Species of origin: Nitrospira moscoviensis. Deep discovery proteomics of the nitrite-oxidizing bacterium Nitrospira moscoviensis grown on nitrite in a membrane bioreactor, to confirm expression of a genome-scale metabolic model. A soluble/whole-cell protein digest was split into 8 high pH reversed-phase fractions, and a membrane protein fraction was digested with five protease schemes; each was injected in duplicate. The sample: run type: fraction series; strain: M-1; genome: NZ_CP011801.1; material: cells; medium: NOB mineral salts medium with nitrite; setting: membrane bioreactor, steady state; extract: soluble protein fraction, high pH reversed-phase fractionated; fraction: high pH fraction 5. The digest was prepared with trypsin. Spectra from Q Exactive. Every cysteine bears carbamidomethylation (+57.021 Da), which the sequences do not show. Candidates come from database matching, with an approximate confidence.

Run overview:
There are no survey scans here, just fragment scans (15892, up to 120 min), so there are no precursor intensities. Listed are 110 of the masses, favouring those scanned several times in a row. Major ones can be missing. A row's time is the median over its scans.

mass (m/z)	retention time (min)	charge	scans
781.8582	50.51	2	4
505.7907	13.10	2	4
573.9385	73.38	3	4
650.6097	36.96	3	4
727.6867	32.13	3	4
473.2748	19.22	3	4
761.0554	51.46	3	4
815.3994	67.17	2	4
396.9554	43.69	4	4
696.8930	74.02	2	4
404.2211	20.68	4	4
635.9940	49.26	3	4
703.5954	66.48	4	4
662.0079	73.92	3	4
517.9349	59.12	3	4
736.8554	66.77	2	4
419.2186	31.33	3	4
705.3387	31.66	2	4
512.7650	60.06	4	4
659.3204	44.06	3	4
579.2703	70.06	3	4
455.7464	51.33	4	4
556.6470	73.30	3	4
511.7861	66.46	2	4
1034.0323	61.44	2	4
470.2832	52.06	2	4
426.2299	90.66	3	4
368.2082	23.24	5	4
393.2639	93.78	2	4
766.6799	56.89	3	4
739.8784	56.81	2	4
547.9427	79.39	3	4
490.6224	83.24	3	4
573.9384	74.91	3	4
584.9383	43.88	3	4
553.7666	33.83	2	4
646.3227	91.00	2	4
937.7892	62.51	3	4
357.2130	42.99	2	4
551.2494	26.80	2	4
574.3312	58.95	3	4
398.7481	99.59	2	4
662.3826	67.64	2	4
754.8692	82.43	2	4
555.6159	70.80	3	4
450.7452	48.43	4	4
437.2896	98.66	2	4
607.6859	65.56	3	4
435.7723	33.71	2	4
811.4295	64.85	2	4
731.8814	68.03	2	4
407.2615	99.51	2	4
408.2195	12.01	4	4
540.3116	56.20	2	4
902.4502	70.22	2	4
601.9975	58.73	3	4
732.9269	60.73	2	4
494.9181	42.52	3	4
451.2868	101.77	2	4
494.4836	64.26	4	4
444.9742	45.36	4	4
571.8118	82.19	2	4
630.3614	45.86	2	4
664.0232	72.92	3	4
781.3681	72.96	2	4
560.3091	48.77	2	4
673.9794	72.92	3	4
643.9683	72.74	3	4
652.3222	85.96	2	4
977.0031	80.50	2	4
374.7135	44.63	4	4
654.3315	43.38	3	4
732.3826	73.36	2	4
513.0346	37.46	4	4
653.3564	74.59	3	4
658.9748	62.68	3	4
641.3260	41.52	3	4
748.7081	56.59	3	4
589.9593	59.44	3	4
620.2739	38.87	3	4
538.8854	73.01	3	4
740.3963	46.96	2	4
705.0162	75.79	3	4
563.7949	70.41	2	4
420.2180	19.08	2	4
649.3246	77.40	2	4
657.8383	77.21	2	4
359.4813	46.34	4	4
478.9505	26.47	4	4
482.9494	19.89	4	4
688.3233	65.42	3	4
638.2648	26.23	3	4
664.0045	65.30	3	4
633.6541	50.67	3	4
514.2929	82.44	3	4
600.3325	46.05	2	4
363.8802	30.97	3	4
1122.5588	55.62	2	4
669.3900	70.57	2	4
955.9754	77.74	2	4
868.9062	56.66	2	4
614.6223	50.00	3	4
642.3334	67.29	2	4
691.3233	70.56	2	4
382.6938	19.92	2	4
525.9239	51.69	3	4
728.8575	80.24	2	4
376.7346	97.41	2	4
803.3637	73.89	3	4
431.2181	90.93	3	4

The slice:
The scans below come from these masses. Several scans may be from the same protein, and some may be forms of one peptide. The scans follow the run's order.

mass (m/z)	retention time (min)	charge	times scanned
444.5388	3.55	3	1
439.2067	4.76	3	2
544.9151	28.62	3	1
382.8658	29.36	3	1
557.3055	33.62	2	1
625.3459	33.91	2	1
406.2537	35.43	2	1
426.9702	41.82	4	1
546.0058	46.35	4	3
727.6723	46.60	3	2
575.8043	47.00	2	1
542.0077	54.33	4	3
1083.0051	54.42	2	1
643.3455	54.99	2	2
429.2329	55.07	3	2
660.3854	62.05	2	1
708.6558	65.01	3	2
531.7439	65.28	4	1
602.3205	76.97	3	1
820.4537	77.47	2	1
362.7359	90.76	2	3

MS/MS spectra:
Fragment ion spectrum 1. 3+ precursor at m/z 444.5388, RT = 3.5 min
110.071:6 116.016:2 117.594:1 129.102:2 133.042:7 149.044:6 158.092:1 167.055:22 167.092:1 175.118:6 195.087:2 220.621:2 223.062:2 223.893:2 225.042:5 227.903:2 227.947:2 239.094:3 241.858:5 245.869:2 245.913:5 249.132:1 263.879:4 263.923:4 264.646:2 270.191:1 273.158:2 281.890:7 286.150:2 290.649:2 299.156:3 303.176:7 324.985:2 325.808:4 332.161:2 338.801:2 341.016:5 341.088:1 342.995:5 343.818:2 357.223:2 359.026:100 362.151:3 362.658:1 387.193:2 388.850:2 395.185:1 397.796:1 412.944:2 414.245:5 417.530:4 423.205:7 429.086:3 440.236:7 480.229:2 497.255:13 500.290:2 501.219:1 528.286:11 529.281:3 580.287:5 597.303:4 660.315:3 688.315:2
Proposed sequence: RISGNCM(+15.99)GHQR - 99%
Protein: Small ribosomal subunit protein bS18 (rpsR, A0A0K2G8B0)
Assignments: 175.12 = y1, 303.18 = y2, 440.24 = y3, 220.62 = y3(2+), 497.26 = y4, 249.13 = y4(2+), 270.19 = b2, 357.22 = b3, 414.25 = b4, 528.29 = b5, 264.65 = b5(2+), 688.32 = b6, 158.09 = y1-NH3, 286.15 = y2-NH3, 423.21 = y3-NH3, 480.23 = y4-NH3, 500.29 = a5, 110.07 = immonium H, 133.04 = immonium C(cam)

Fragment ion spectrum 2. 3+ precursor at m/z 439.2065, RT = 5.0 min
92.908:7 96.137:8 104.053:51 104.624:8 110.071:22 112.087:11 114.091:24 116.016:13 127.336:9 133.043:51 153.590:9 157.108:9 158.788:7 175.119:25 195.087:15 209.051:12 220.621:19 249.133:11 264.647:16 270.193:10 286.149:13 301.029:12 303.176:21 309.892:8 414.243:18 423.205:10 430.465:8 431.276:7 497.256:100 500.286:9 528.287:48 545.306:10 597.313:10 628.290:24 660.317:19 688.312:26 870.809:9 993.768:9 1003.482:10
Compared with scan 1, this peptide measures about 16.00 Da lighter. The peaks in common include scan 1's b5, b5(2+), b6, y1, y2, y3(2+), y4 and y4(2+).
Proposed sequence: RISGNCMGHQR - 99%
Protein: Small ribosomal subunit protein bS18 (rpsR, A0A0K2G8B0)
Assignments: 175.12 = y1, 303.18 = y2, 220.62 = y3(2+), 497.26 = y4, 249.13 = y4(2+), 628.29 = y5, 270.19 = b2, 414.24 = b4, 528.29 = b5, 264.65 = b5(2+), 688.31 = b6, 157.11 = y1-H2O, 286.15 = y2-NH3, 423.21 = y3-NH3, 195.09 = int(GH), 104.05 = immonium M, 110.07 = immonium H, 112.09 = immonium R-NH3, 133.04 = immonium C(cam)

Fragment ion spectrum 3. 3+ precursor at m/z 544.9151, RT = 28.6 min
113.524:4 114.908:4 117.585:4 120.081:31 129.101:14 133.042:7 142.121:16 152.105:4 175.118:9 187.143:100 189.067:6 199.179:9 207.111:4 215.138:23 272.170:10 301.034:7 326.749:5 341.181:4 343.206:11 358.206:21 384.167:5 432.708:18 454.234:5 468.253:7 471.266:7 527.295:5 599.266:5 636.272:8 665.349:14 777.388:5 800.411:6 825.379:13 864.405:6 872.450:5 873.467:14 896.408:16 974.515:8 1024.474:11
Proposed sequence: TIFSCQACGHQAPR - 99%
Protein: DNA repair protein RadA (radA, A0A0K2GBC9)
Assignments: 175.12 = y1, 272.17 = y2, 343.21 = y3, 471.27 = y4, 665.35 = y6, 825.38 = y7, 896.41 = y8, 1024.47 = y9, 636.27 = y11(2+), 215.14 = b2, 454.23 = y4-NH3, 187.14 = a2, 120.08 = immonium F, 133.04 = immonium C(cam)

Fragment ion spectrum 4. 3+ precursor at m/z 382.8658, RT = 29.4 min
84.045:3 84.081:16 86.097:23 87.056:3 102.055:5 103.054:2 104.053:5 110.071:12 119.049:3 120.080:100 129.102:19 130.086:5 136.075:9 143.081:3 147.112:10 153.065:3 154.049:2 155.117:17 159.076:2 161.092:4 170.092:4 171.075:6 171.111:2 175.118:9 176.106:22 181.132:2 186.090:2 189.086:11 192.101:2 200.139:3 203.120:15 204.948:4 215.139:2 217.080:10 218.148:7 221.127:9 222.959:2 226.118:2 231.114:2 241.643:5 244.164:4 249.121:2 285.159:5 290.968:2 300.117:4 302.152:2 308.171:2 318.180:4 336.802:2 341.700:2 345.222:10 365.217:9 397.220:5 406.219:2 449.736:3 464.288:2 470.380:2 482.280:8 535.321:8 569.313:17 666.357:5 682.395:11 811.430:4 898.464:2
Proposed sequence: FTSELSHGLR - 99%
Protein: DNA-binding transcriptional regulator, tetR-type (NITMOv2_4232, A0A0K2GI50)
Assignments: 175.12 = y1, 345.22 = y3, 482.28 = y4, 241.64 = y4(2+), 569.31 = y5, 285.16 = y5(2+), 682.40 = y6, 341.70 = y6(2+), 811.43 = y7, 406.22 = y7(2+), 898.46 = y8, 449.74 = y8(2+), 249.12 = b2, 397.22 = y7-H2O(2+), 231.11 = b2-H2O, 221.13 = a2, 161.09 = int(TS-CO), 171.08 = int(TS-H2O), 171.11 = int(GL), 189.09 = int(TS), 217.08 = int(SE), 308.17 = int(HGL), 84.05 = immonium E-H2O, 86.10 = immonium L/I, 102.06 = immonium E, 110.07 = immonium H, 120.08 = immonium F

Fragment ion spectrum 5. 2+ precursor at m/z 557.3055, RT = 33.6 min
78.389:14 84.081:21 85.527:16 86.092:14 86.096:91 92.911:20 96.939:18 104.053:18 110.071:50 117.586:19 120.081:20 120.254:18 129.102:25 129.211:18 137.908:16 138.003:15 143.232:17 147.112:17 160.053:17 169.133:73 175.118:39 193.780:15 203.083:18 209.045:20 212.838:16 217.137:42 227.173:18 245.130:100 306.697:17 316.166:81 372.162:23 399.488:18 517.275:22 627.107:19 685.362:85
Proposed sequence: LMALPAGNQAK - 99%
Protein: Photosynthesis system II assembly factor Ycf48/Hcf136-like domain-containing protein (NITMOv2_1373, A0A0K2GA26)
Assignments: 147.11 = y1, 517.28 = y5, 685.36 = y7, 245.13 = b2, 316.17 = b3, 129.10 = y1-H2O, 217.14 = a2, 203.08 = int(MA), 84.08 = immonium K-NH3, 86.10 = immonium L/I, 104.05 = immonium M

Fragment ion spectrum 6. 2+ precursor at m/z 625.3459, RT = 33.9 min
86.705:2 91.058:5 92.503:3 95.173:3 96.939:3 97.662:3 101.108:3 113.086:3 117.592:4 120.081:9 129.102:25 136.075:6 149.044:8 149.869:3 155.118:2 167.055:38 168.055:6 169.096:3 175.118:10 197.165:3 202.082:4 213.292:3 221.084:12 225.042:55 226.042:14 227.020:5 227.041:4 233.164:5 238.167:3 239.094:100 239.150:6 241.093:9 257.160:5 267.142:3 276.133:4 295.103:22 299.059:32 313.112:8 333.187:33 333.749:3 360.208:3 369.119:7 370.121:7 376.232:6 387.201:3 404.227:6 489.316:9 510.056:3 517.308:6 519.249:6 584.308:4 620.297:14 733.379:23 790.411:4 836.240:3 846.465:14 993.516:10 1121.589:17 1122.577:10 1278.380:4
Proposed sequence: KGAFILTADGTR - 99%
Protein: Exo-alpha-sialidase (NITMOv2_0447, A0A0K2G7E8)
Assignments: 175.12 = y1, 333.19 = y3, 519.25 = y5, 620.30 = y6, 733.38 = y7, 846.47 = y8, 1121.59 = y11, 257.16 = b3, 404.23 = b4, 517.31 = b5, 169.10 = b2-NH3, 239.15 = b3-H2O, 387.20 = b4-NH3, 101.11 = a1, 376.23 = a4, 489.32 = a5, 276.13 = int(GAF), 120.08 = immonium F

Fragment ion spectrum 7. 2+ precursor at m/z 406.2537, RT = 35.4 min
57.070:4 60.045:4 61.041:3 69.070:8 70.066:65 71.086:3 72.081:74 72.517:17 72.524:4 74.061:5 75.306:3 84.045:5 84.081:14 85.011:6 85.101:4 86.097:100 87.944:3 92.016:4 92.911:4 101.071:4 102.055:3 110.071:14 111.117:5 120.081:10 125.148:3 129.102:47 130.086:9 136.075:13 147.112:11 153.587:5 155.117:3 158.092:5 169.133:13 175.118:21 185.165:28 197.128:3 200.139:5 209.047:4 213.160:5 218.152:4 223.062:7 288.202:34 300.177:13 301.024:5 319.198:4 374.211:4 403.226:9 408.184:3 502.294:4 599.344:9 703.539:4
Proposed sequence: IVPVDLR - 98%
Protein: histidine kinase (NITMOv2_2232, A0A0K2GCH3)
Assignments: 175.12 = y1, 288.20 = y2, 403.23 = y3, 502.29 = y4, 599.34 = y5, 300.18 = y5(2+), 213.16 = b2, 158.09 = y1-NH3, 185.17 = a2, 169.13 = int(VP-CO), 197.13 = int(VP), 70.07 = immonium P, 72.08 = immonium V, 86.10 = immonium L/I

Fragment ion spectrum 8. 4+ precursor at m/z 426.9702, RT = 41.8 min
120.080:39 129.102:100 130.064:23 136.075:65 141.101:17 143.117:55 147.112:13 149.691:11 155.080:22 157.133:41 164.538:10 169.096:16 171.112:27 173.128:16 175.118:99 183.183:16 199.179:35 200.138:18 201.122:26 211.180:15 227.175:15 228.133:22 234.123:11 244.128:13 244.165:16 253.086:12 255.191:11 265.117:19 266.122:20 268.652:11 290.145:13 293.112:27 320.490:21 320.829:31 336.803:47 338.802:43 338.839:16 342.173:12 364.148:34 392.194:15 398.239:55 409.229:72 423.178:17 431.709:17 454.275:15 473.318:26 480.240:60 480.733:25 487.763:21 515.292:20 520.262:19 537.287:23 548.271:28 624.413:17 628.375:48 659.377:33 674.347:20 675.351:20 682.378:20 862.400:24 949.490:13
Proposed sequence: AIYEAVVPGMHQPHR - 99%
Protein: Photosynthesis system II assembly factor Ycf48/Hcf136-like domain-containing protein (NITMOv2_1373, A0A0K2GA26)
Assignments: 175.12 = y1, 409.23 = y3, 537.29 = y4, 674.35 = y5, 862.40 = y7, 431.71 = y7(2+), 480.24 = y8(2+), 320.49 = y8(3+), 548.27 = b5, 520.26 = y4-NH3, 157.13 = a2, 364.15 = int(YEA), 423.18 = int(PGMH), 136.08 = immonium Y

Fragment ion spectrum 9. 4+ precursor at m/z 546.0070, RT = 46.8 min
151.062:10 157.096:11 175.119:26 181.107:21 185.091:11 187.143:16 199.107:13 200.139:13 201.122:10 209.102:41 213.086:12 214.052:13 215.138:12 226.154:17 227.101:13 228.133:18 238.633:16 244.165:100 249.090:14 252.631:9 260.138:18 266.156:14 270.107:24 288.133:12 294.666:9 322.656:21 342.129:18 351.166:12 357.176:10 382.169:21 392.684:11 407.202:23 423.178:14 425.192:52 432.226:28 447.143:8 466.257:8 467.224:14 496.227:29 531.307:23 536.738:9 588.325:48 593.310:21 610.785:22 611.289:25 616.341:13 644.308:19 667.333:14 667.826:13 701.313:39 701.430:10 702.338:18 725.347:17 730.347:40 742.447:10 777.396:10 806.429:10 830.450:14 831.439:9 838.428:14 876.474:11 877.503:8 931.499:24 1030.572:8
Proposed sequence: TWHAPGTKPEDLM(+15.99)GPDGMPK - 90%
Protein: Exo-alpha-sialidase (NITMOv2_0447, A0A0K2G7E8)
Assignments: 244.17 = y2, 432.23 = y4, 644.31 = y6, 322.66 = y6(2+), 351.17 = y7(2+), 288.13 = b2, 425.19 = b3, 496.23 = b4, 610.79 = b11(2+), 667.33 = b12(2+), 226.15 = y2-H2O, 260.14 = a2, 270.11 = int(GPD), 342.13 = int(PED), 611.29 = b11(2+) M+1
Likely co-fragmented peptide: TM(+15.99)NLEVTELGPMKR (3+), giving 175.12 = y1, 249.09 = b2, 531.31 = y4, 588.33 = y5, 830.45 = y7, 931.50 = y8, 1030.57 = y9

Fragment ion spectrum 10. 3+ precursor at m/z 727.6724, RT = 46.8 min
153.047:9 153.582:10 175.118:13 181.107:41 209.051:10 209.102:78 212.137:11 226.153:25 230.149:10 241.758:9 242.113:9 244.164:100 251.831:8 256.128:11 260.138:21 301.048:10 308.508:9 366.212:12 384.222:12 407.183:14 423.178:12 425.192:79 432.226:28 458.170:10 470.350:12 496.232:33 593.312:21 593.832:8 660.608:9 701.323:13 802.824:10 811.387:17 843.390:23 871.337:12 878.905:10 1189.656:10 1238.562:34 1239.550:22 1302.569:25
Same neutral mass as scan 9, in a different charge state and at about the same time. Shared peaks include that scan's b3, b4, y2 and y4.
Proposed sequence: TWHAPGTKPEDLM(+15.99)GPDGMPK - 90%
Protein: Exo-alpha-sialidase (NITMOv2_0447, A0A0K2G7E8)
Assignments: 244.16 = y2, 432.23 = y4, 701.32 = y7, 1302.57 = y12, 843.39 = y16(2+), 878.91 = y17(2+), 425.19 = b3, 496.23 = b4, 226.15 = y2-H2O, 1238.56 = y12-CH4SO, 407.18 = b3-H2O, 260.14 = a2, 181.11 = int(HA-CO), 209.10 = int(HA), 212.14 = int(TK-H2O), 230.15 = int(TK), 256.13 = int(PGT), 384.22 = int(PGTK)

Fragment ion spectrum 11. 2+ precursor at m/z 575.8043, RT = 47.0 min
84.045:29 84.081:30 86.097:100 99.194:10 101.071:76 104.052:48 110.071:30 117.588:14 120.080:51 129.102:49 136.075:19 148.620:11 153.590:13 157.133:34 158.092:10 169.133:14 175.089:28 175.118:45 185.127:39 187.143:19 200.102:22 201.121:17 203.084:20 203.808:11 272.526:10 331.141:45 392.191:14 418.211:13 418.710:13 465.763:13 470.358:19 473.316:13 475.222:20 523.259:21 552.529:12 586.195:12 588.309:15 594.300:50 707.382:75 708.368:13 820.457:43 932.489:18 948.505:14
Proposed sequence: MAQLIANYAR - 99%
Protein: Photosynthesis system II assembly factor Ycf48/Hcf136-like domain-containing protein (NITMOv2_1373, A0A0K2GA26)
Assignments: 175.12 = y1, 523.26 = y4, 594.30 = y5, 707.38 = y6, 820.46 = y7, 203.08 = b2, 331.14 = b3, 158.09 = y1-NH3, 392.19 = y3-NH3, 175.09 = a2, 157.13 = int(IA-CO), 185.13 = int(IA), 200.10 = int(AQ), 84.05 = immonium Q-NH3, 86.10 = immonium L/I, 101.07 = immonium Q, 104.05 = immonium M, 136.08 = immonium Y

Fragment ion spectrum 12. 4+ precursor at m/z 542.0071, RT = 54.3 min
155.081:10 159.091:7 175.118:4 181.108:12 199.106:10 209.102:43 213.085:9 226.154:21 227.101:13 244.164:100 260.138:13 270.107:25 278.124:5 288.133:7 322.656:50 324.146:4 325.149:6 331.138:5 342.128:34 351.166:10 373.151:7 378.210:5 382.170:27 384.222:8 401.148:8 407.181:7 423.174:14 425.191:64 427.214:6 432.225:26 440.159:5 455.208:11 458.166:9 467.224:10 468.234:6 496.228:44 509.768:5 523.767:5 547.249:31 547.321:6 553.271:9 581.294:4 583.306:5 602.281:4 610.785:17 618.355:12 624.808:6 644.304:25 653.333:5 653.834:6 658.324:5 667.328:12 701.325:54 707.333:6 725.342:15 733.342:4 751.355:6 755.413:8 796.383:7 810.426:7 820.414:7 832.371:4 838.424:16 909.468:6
Against scan 10, this peptide measures about 16.00 Da lighter. Shared peaks include that scan's b3, b4, y2, y4 and y7.
Proposed sequence: TWHAPGTKPEDLMGPDGMPK - 99%
Protein: Exo-alpha-sialidase (NITMOv2_0447, A0A0K2G7E8)
Assignments: 244.16 = y2, 432.23 = y4, 547.25 = y5, 644.30 = y6, 322.66 = y6(2+), 701.33 = y7, 351.17 = y7(2+), 832.37 = y8, 288.13 = b2, 425.19 = b3, 496.23 = b4, 751.36 = b7, 553.27 = b10(2+), 610.79 = b11(2+), 667.33 = b12(2+), 226.15 = y2-H2O, 407.18 = b3-H2O, 733.34 = b7-H2O, 658.32 = b12-H2O(2+), 260.14 = a2, 468.23 = a4, 155.08 = int(PG), 181.11 = int(HA-CO), 199.11 = int(PE-CO), 209.10 = int(HA), 213.09 = int(PD), 227.10 = int(PE), 270.11 = int(GPD), 324.15 = int(WH), 342.13 = int(PED), 384.22 = int(PGTK), 401.15 = int(MGPD), 455.21 = int(PEDL), 159.09 = immonium W

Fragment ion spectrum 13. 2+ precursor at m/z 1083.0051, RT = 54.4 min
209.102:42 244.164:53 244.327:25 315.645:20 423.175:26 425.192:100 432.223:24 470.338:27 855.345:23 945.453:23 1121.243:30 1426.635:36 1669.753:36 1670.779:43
The same neutral mass as scan 12, in a different charge state and at about the same time. Shared peaks include scan 12's b3, y2 and y4.
Proposed sequence: TWHAPGTKPEDLMGPDGMPK - 60%
Protein: Exo-alpha-sialidase (NITMOv2_0447, A0A0K2G7E8), if the peptide is right
Assignments: 244.16 = y2, 432.22 = y4, 945.45 = y9, 425.19 = b3

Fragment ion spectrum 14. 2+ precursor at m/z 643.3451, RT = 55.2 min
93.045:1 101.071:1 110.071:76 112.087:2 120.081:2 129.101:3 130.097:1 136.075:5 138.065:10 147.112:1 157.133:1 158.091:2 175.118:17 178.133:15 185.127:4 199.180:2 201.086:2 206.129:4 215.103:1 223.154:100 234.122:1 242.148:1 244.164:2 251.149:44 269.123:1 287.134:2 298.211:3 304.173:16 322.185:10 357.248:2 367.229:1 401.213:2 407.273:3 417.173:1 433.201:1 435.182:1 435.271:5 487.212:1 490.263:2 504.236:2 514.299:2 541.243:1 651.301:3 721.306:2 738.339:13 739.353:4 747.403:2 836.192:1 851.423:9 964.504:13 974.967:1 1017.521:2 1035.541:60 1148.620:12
Proposed sequence: HIALISFAEER - 99%
Protein: Small ribosomal subunit protein bS18 (rpsR, A0A0K2G8B0)
Assignments: 175.12 = y1, 433.20 = y3, 504.24 = y4, 651.30 = y5, 738.34 = y6, 851.42 = y7, 964.50 = y8, 1035.54 = y9, 1148.62 = y10, 251.15 = b2, 322.19 = b3, 435.27 = b4, 158.09 = y1-NH3, 287.13 = y2-NH3, 487.21 = y4-NH3, 721.31 = y6-NH3, 1017.52 = y9-H2O, 304.17 = b3-H2O, 223.15 = a2, 407.27 = a4, 157.13 = int(IA-CO), 185.13 = int(IA), 201.09 = int(AE), 298.21 = int(IAL), 435.18 = int(SFAE), 110.07 = immonium H, 112.09 = immonium R-NH3, 120.08 = immonium F

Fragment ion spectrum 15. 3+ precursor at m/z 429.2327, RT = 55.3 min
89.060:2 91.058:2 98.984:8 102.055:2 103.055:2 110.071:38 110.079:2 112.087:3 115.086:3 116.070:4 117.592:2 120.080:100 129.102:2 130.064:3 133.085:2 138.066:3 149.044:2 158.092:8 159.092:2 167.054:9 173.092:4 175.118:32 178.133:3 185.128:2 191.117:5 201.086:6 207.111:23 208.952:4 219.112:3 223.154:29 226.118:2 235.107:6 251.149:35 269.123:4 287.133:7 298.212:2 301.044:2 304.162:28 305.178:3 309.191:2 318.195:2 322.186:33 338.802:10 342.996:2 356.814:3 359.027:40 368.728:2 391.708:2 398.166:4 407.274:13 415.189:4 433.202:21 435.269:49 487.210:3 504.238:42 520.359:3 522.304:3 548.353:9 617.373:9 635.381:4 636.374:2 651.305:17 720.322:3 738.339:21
The same neutral mass as scan 14, at another charge and at about the same time. The peaks in common include that scan's b2, b3, b4, y1, y3, y4, y5 and y6.
Proposed sequence: HIALISFAEER - 99%
Protein: Small ribosomal subunit protein bS18 (rpsR, A0A0K2G8B0)
Assignments: 175.12 = y1, 304.16 = y2, 433.20 = y3, 504.24 = y4, 651.31 = y5, 738.34 = y6, 251.15 = b2, 322.19 = b3, 435.27 = b4, 548.35 = b5, 635.38 = b6, 318.20 = b6(2+), 158.09 = y1-NH3, 287.13 = y2-NH3, 415.19 = y3-H2O, 487.21 = y4-NH3, 720.32 = y6-H2O, 617.37 = b6-H2O, 309.19 = b6-H2O(2+), 223.15 = a2, 407.27 = a4, 520.36 = a5, 173.09 = int(AE-CO), 185.13 = int(IA), 191.12 = int(FA-CO), 201.09 = int(AE), 207.11 = int(SF-CO), 219.11 = int(FA), 235.11 = int(SF), 298.21 = int(IAL), 102.06 = immonium E, 110.07 = immonium H, 112.09 = immonium R-NH3, 120.08 = immonium F

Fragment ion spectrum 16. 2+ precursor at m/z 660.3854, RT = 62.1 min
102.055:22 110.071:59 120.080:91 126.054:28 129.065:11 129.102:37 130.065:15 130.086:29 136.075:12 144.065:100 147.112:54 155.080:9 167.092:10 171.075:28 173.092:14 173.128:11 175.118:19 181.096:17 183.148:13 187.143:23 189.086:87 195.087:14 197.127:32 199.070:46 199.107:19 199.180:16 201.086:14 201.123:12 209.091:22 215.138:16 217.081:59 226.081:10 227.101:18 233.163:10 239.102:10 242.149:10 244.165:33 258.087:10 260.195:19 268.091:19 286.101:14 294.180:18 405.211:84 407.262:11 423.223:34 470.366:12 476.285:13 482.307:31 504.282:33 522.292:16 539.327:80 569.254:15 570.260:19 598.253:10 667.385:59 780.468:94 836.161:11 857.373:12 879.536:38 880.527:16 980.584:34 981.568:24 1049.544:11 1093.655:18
Proposed sequence: EPLTVLQGPPLR - 99%
Protein: N-acetyltransferase domain-containing protein (NITMOv2_1961, A0A0K2GBQ2)
Assignments: 175.12 = y1, 482.31 = y4, 539.33 = y5, 667.39 = y6, 780.47 = y7, 879.54 = y8, 980.58 = y9, 227.10 = b2, 209.09 = b2-H2O, 423.22 = b4-H2O, 522.29 = b5-H2O, 102.06 = a1, 199.11 = a2

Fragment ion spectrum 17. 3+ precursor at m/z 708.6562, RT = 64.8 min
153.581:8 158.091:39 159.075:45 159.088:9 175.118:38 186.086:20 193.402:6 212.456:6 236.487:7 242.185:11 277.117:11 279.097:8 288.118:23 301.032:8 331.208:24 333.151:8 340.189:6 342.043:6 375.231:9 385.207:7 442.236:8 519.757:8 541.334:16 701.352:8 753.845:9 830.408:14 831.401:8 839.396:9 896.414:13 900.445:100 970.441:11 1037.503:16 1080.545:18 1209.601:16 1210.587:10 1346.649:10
Proposed sequence: NAFDGICHEHLEYYSLR - 99%
Protein: C-methyltransferase (NITMOv2_3502, A0A0K2GGB2)
Assignments: 175.12 = y1, 375.23 = y3, 701.35 = y5, 830.41 = y6, 1080.55 = y8, 1209.60 = y9, 1346.65 = y10, 753.85 = y11(2+), 896.41 = y14(2+), 186.09 = b2, 333.15 = b3, 158.09 = a2

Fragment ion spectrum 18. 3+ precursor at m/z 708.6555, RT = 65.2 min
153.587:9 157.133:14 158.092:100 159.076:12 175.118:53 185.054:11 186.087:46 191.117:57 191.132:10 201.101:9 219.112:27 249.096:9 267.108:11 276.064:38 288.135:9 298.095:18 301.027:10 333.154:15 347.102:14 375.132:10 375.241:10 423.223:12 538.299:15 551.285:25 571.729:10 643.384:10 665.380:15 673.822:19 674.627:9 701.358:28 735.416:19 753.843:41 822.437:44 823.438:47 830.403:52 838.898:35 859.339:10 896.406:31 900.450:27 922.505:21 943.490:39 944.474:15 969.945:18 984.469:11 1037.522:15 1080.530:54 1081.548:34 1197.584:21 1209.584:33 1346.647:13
Same precursor as scan 17 and at about the same time. Shared peaks include scan 17's y3, y5, y6, y8, y9, y10, y11(2+) and y14(2+).
Proposed sequence: NAFDGICHEHLEYYSLR - 99%
Protein: C-methyltransferase (NITMOv2_3502, A0A0K2GGB2)
Assignments: 175.12 = y1, 375.24 = y3, 538.30 = y4, 701.36 = y5, 830.40 = y6, 943.49 = y7, 1080.53 = y8, 1209.58 = y9, 1346.65 = y10, 673.82 = y10(2+), 753.84 = y11(2+), 838.90 = y13(2+), 896.41 = y14(2+), 969.95 = y15(2+), 186.09 = b2, 333.15 = b3, 158.09 = a2, 191.12 = int(AF-CO), 219.11 = int(AF), 249.10 = int(HE-H2O), 267.11 = int(HE), 298.10 = int(CH)

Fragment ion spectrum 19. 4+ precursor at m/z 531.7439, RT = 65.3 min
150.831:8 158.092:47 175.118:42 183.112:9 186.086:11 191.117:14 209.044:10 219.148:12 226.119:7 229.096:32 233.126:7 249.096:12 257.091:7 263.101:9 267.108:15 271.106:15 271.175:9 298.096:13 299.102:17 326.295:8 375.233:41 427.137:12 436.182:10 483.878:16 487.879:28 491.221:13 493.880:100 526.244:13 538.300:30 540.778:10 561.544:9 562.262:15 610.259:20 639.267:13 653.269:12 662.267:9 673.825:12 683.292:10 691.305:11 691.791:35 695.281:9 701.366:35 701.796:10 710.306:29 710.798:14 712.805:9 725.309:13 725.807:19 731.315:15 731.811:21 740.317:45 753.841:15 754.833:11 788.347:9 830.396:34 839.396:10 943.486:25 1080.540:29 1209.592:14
Same neutral mass as scan 17, at another charge and at about the same time. Recurring here: scan 17's b2, y1, y3, y5, y6, y8, y9 and y11(2+).
Proposed sequence: NAFDGICHEHLEYYSLR - 99%
Protein: C-methyltransferase (NITMOv2_3502, A0A0K2GGB2)
Assignments: 175.12 = y1, 375.23 = y3, 538.30 = y4, 701.37 = y5, 830.40 = y6, 943.49 = y7, 1080.54 = y8, 540.78 = y8(2+), 1209.59 = y9, 673.83 = y10(2+), 753.84 = y11(2+), 186.09 = b2, 271.18 = y2-NH3, 639.27 = b11-NH3(2+), 158.09 = a2, 427.14 = int(CHE)

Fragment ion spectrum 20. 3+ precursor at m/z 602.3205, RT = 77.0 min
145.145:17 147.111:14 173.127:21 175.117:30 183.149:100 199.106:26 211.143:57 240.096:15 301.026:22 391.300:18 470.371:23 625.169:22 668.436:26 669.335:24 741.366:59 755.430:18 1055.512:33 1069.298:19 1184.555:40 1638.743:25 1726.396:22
Proposed sequence: LPLPTVEEEKEAFFR - 90%
Protein: Photosynthesis system II assembly factor Ycf48/Hcf136-like domain-containing protein (NITMOv2_1373, A0A0K2GA26)
Assignments: 175.12 = y1, 669.34 = y5, 1055.51 = y8, 1184.56 = y9, 741.37 = y12(2+), 211.14 = b2, 183.15 = a2, 199.11 = int(PT)

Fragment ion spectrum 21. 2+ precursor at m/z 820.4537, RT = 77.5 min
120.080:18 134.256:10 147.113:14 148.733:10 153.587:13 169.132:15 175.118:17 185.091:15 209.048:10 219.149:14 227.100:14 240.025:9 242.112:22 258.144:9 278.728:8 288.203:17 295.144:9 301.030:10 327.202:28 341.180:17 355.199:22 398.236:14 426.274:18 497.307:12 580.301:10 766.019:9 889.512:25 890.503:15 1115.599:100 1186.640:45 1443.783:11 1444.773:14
Proposed sequence: VPSGLAPEPLVYELR - 99%
Protein: Putative Uncharacterized ABC-type transport system, permease component YbbP (NITMOv2_0267, A0A0K2G6V5)
Assignments: 175.12 = y1, 288.20 = y2, 580.30 = y4, 889.51 = y7, 1115.60 = y9, 1186.64 = y10, 1443.78 = y13, 341.18 = b4, 169.13 = a2, 185.09 = int(PS), 227.10 = int(PE), 242.11 = int(PSG), 258.14 = int(SGL), 355.20 = int(PSGL)

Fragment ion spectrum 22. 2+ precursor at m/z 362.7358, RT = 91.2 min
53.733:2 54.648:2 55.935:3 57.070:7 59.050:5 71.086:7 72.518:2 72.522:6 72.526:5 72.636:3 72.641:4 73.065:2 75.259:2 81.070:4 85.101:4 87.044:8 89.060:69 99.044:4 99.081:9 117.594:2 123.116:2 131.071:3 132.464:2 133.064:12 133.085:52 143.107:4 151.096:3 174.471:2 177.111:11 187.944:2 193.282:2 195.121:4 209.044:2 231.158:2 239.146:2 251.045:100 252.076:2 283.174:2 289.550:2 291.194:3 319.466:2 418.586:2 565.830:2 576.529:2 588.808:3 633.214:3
Proposed sequence: no confident match

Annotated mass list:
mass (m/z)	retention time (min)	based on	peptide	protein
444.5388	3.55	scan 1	RISGNCM(+15.99)GHQR	rpsR
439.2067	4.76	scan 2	RISGNCMGHQR	rpsR
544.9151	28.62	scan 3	TIFSCQACGHQAPR	radA
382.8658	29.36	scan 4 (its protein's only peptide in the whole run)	FTSELSHGLR	DNA-binding transcriptional regulator, tetR-type (A0A0K2GI50) (rests on one peptide)
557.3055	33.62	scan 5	LMALPAGNQAK	Photosynthesis system II assembly factor Ycf48/Hcf136-like domain-containing protein (A0A0K2GA26)
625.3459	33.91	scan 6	KGAFILTADGTR	Exo-alpha-sialidase (A0A0K2G7E8)
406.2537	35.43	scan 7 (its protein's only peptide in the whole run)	IVPVDLR	histidine kinase (A0A0K2GCH3) (rests on one peptide)
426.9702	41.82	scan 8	AIYEAVVPGMHQPHR	Photosynthesis system II assembly factor Ycf48/Hcf136-like domain-containing protein (A0A0K2GA26)
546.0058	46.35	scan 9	TWHAPGTKPEDLM(+15.99)GPDGMPK	Exo-alpha-sialidase (A0A0K2G7E8)
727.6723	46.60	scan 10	TWHAPGTKPEDLM(+15.99)GPDGMPK	Exo-alpha-sialidase (A0A0K2G7E8)
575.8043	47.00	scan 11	MAQLIANYAR	Photosynthesis system II assembly factor Ycf48/Hcf136-like domain-containing protein (A0A0K2GA26)
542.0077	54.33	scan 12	TWHAPGTKPEDLMGPDGMPK	Exo-alpha-sialidase (A0A0K2G7E8)
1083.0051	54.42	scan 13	TWHAPGTKPEDLMGPDGMPK (uncertain)	Exo-alpha-sialidase (A0A0K2G7E8), if the peptide is right
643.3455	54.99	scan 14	HIALISFAEER	rpsR
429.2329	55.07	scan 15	HIALISFAEER	rpsR
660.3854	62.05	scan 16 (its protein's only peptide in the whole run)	EPLTVLQGPPLR	N-acetyltransferase domain-containing protein (A0A0K2GBQ2) (rests on one peptide)
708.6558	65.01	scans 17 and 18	NAFDGICHEHLEYYSLR	C-methyltransferase (A0A0K2GGB2)
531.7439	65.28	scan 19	NAFDGICHEHLEYYSLR	C-methyltransferase (A0A0K2GGB2)
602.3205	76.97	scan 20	LPLPTVEEEKEAFFR	Photosynthesis system II assembly factor Ycf48/Hcf136-like domain-containing protein (A0A0K2GA26)
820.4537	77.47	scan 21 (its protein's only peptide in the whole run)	VPSGLAPEPLVYELR	Putative Uncharacterized ABC-type transport system, permease component YbbP (A0A0K2G6V5) (rests on one peptide)
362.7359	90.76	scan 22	probably an ethoxylated polymer, in a series 44.026 Da apart in neutral mass	-

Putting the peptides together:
- Scans 1, 2, 14 and 15: 2 peptides of Small ribosomal subunit protein bS18 (rpsR, A0A0K2G8B0). These scans cover residues 49-59 and 70-80 of its 80 residues.
- Scans 5, 8, 11 and 20: 4 peptides of Photosynthesis system II assembly factor Ycf48/Hcf136-like domain-containing protein (NITMOv2_1373, A0A0K2GA26). These scans cover residues 455-480, 529-543 and 906-915 of its 1035 residues.
- Scans 6, 9, 10 and 12: 2 peptides of Exo-alpha-sialidase (NITMOv2_0447, A0A0K2G7E8). These scans cover residues 12-23 and 73-92 of its 393 residues. Scan 13 may belong here too.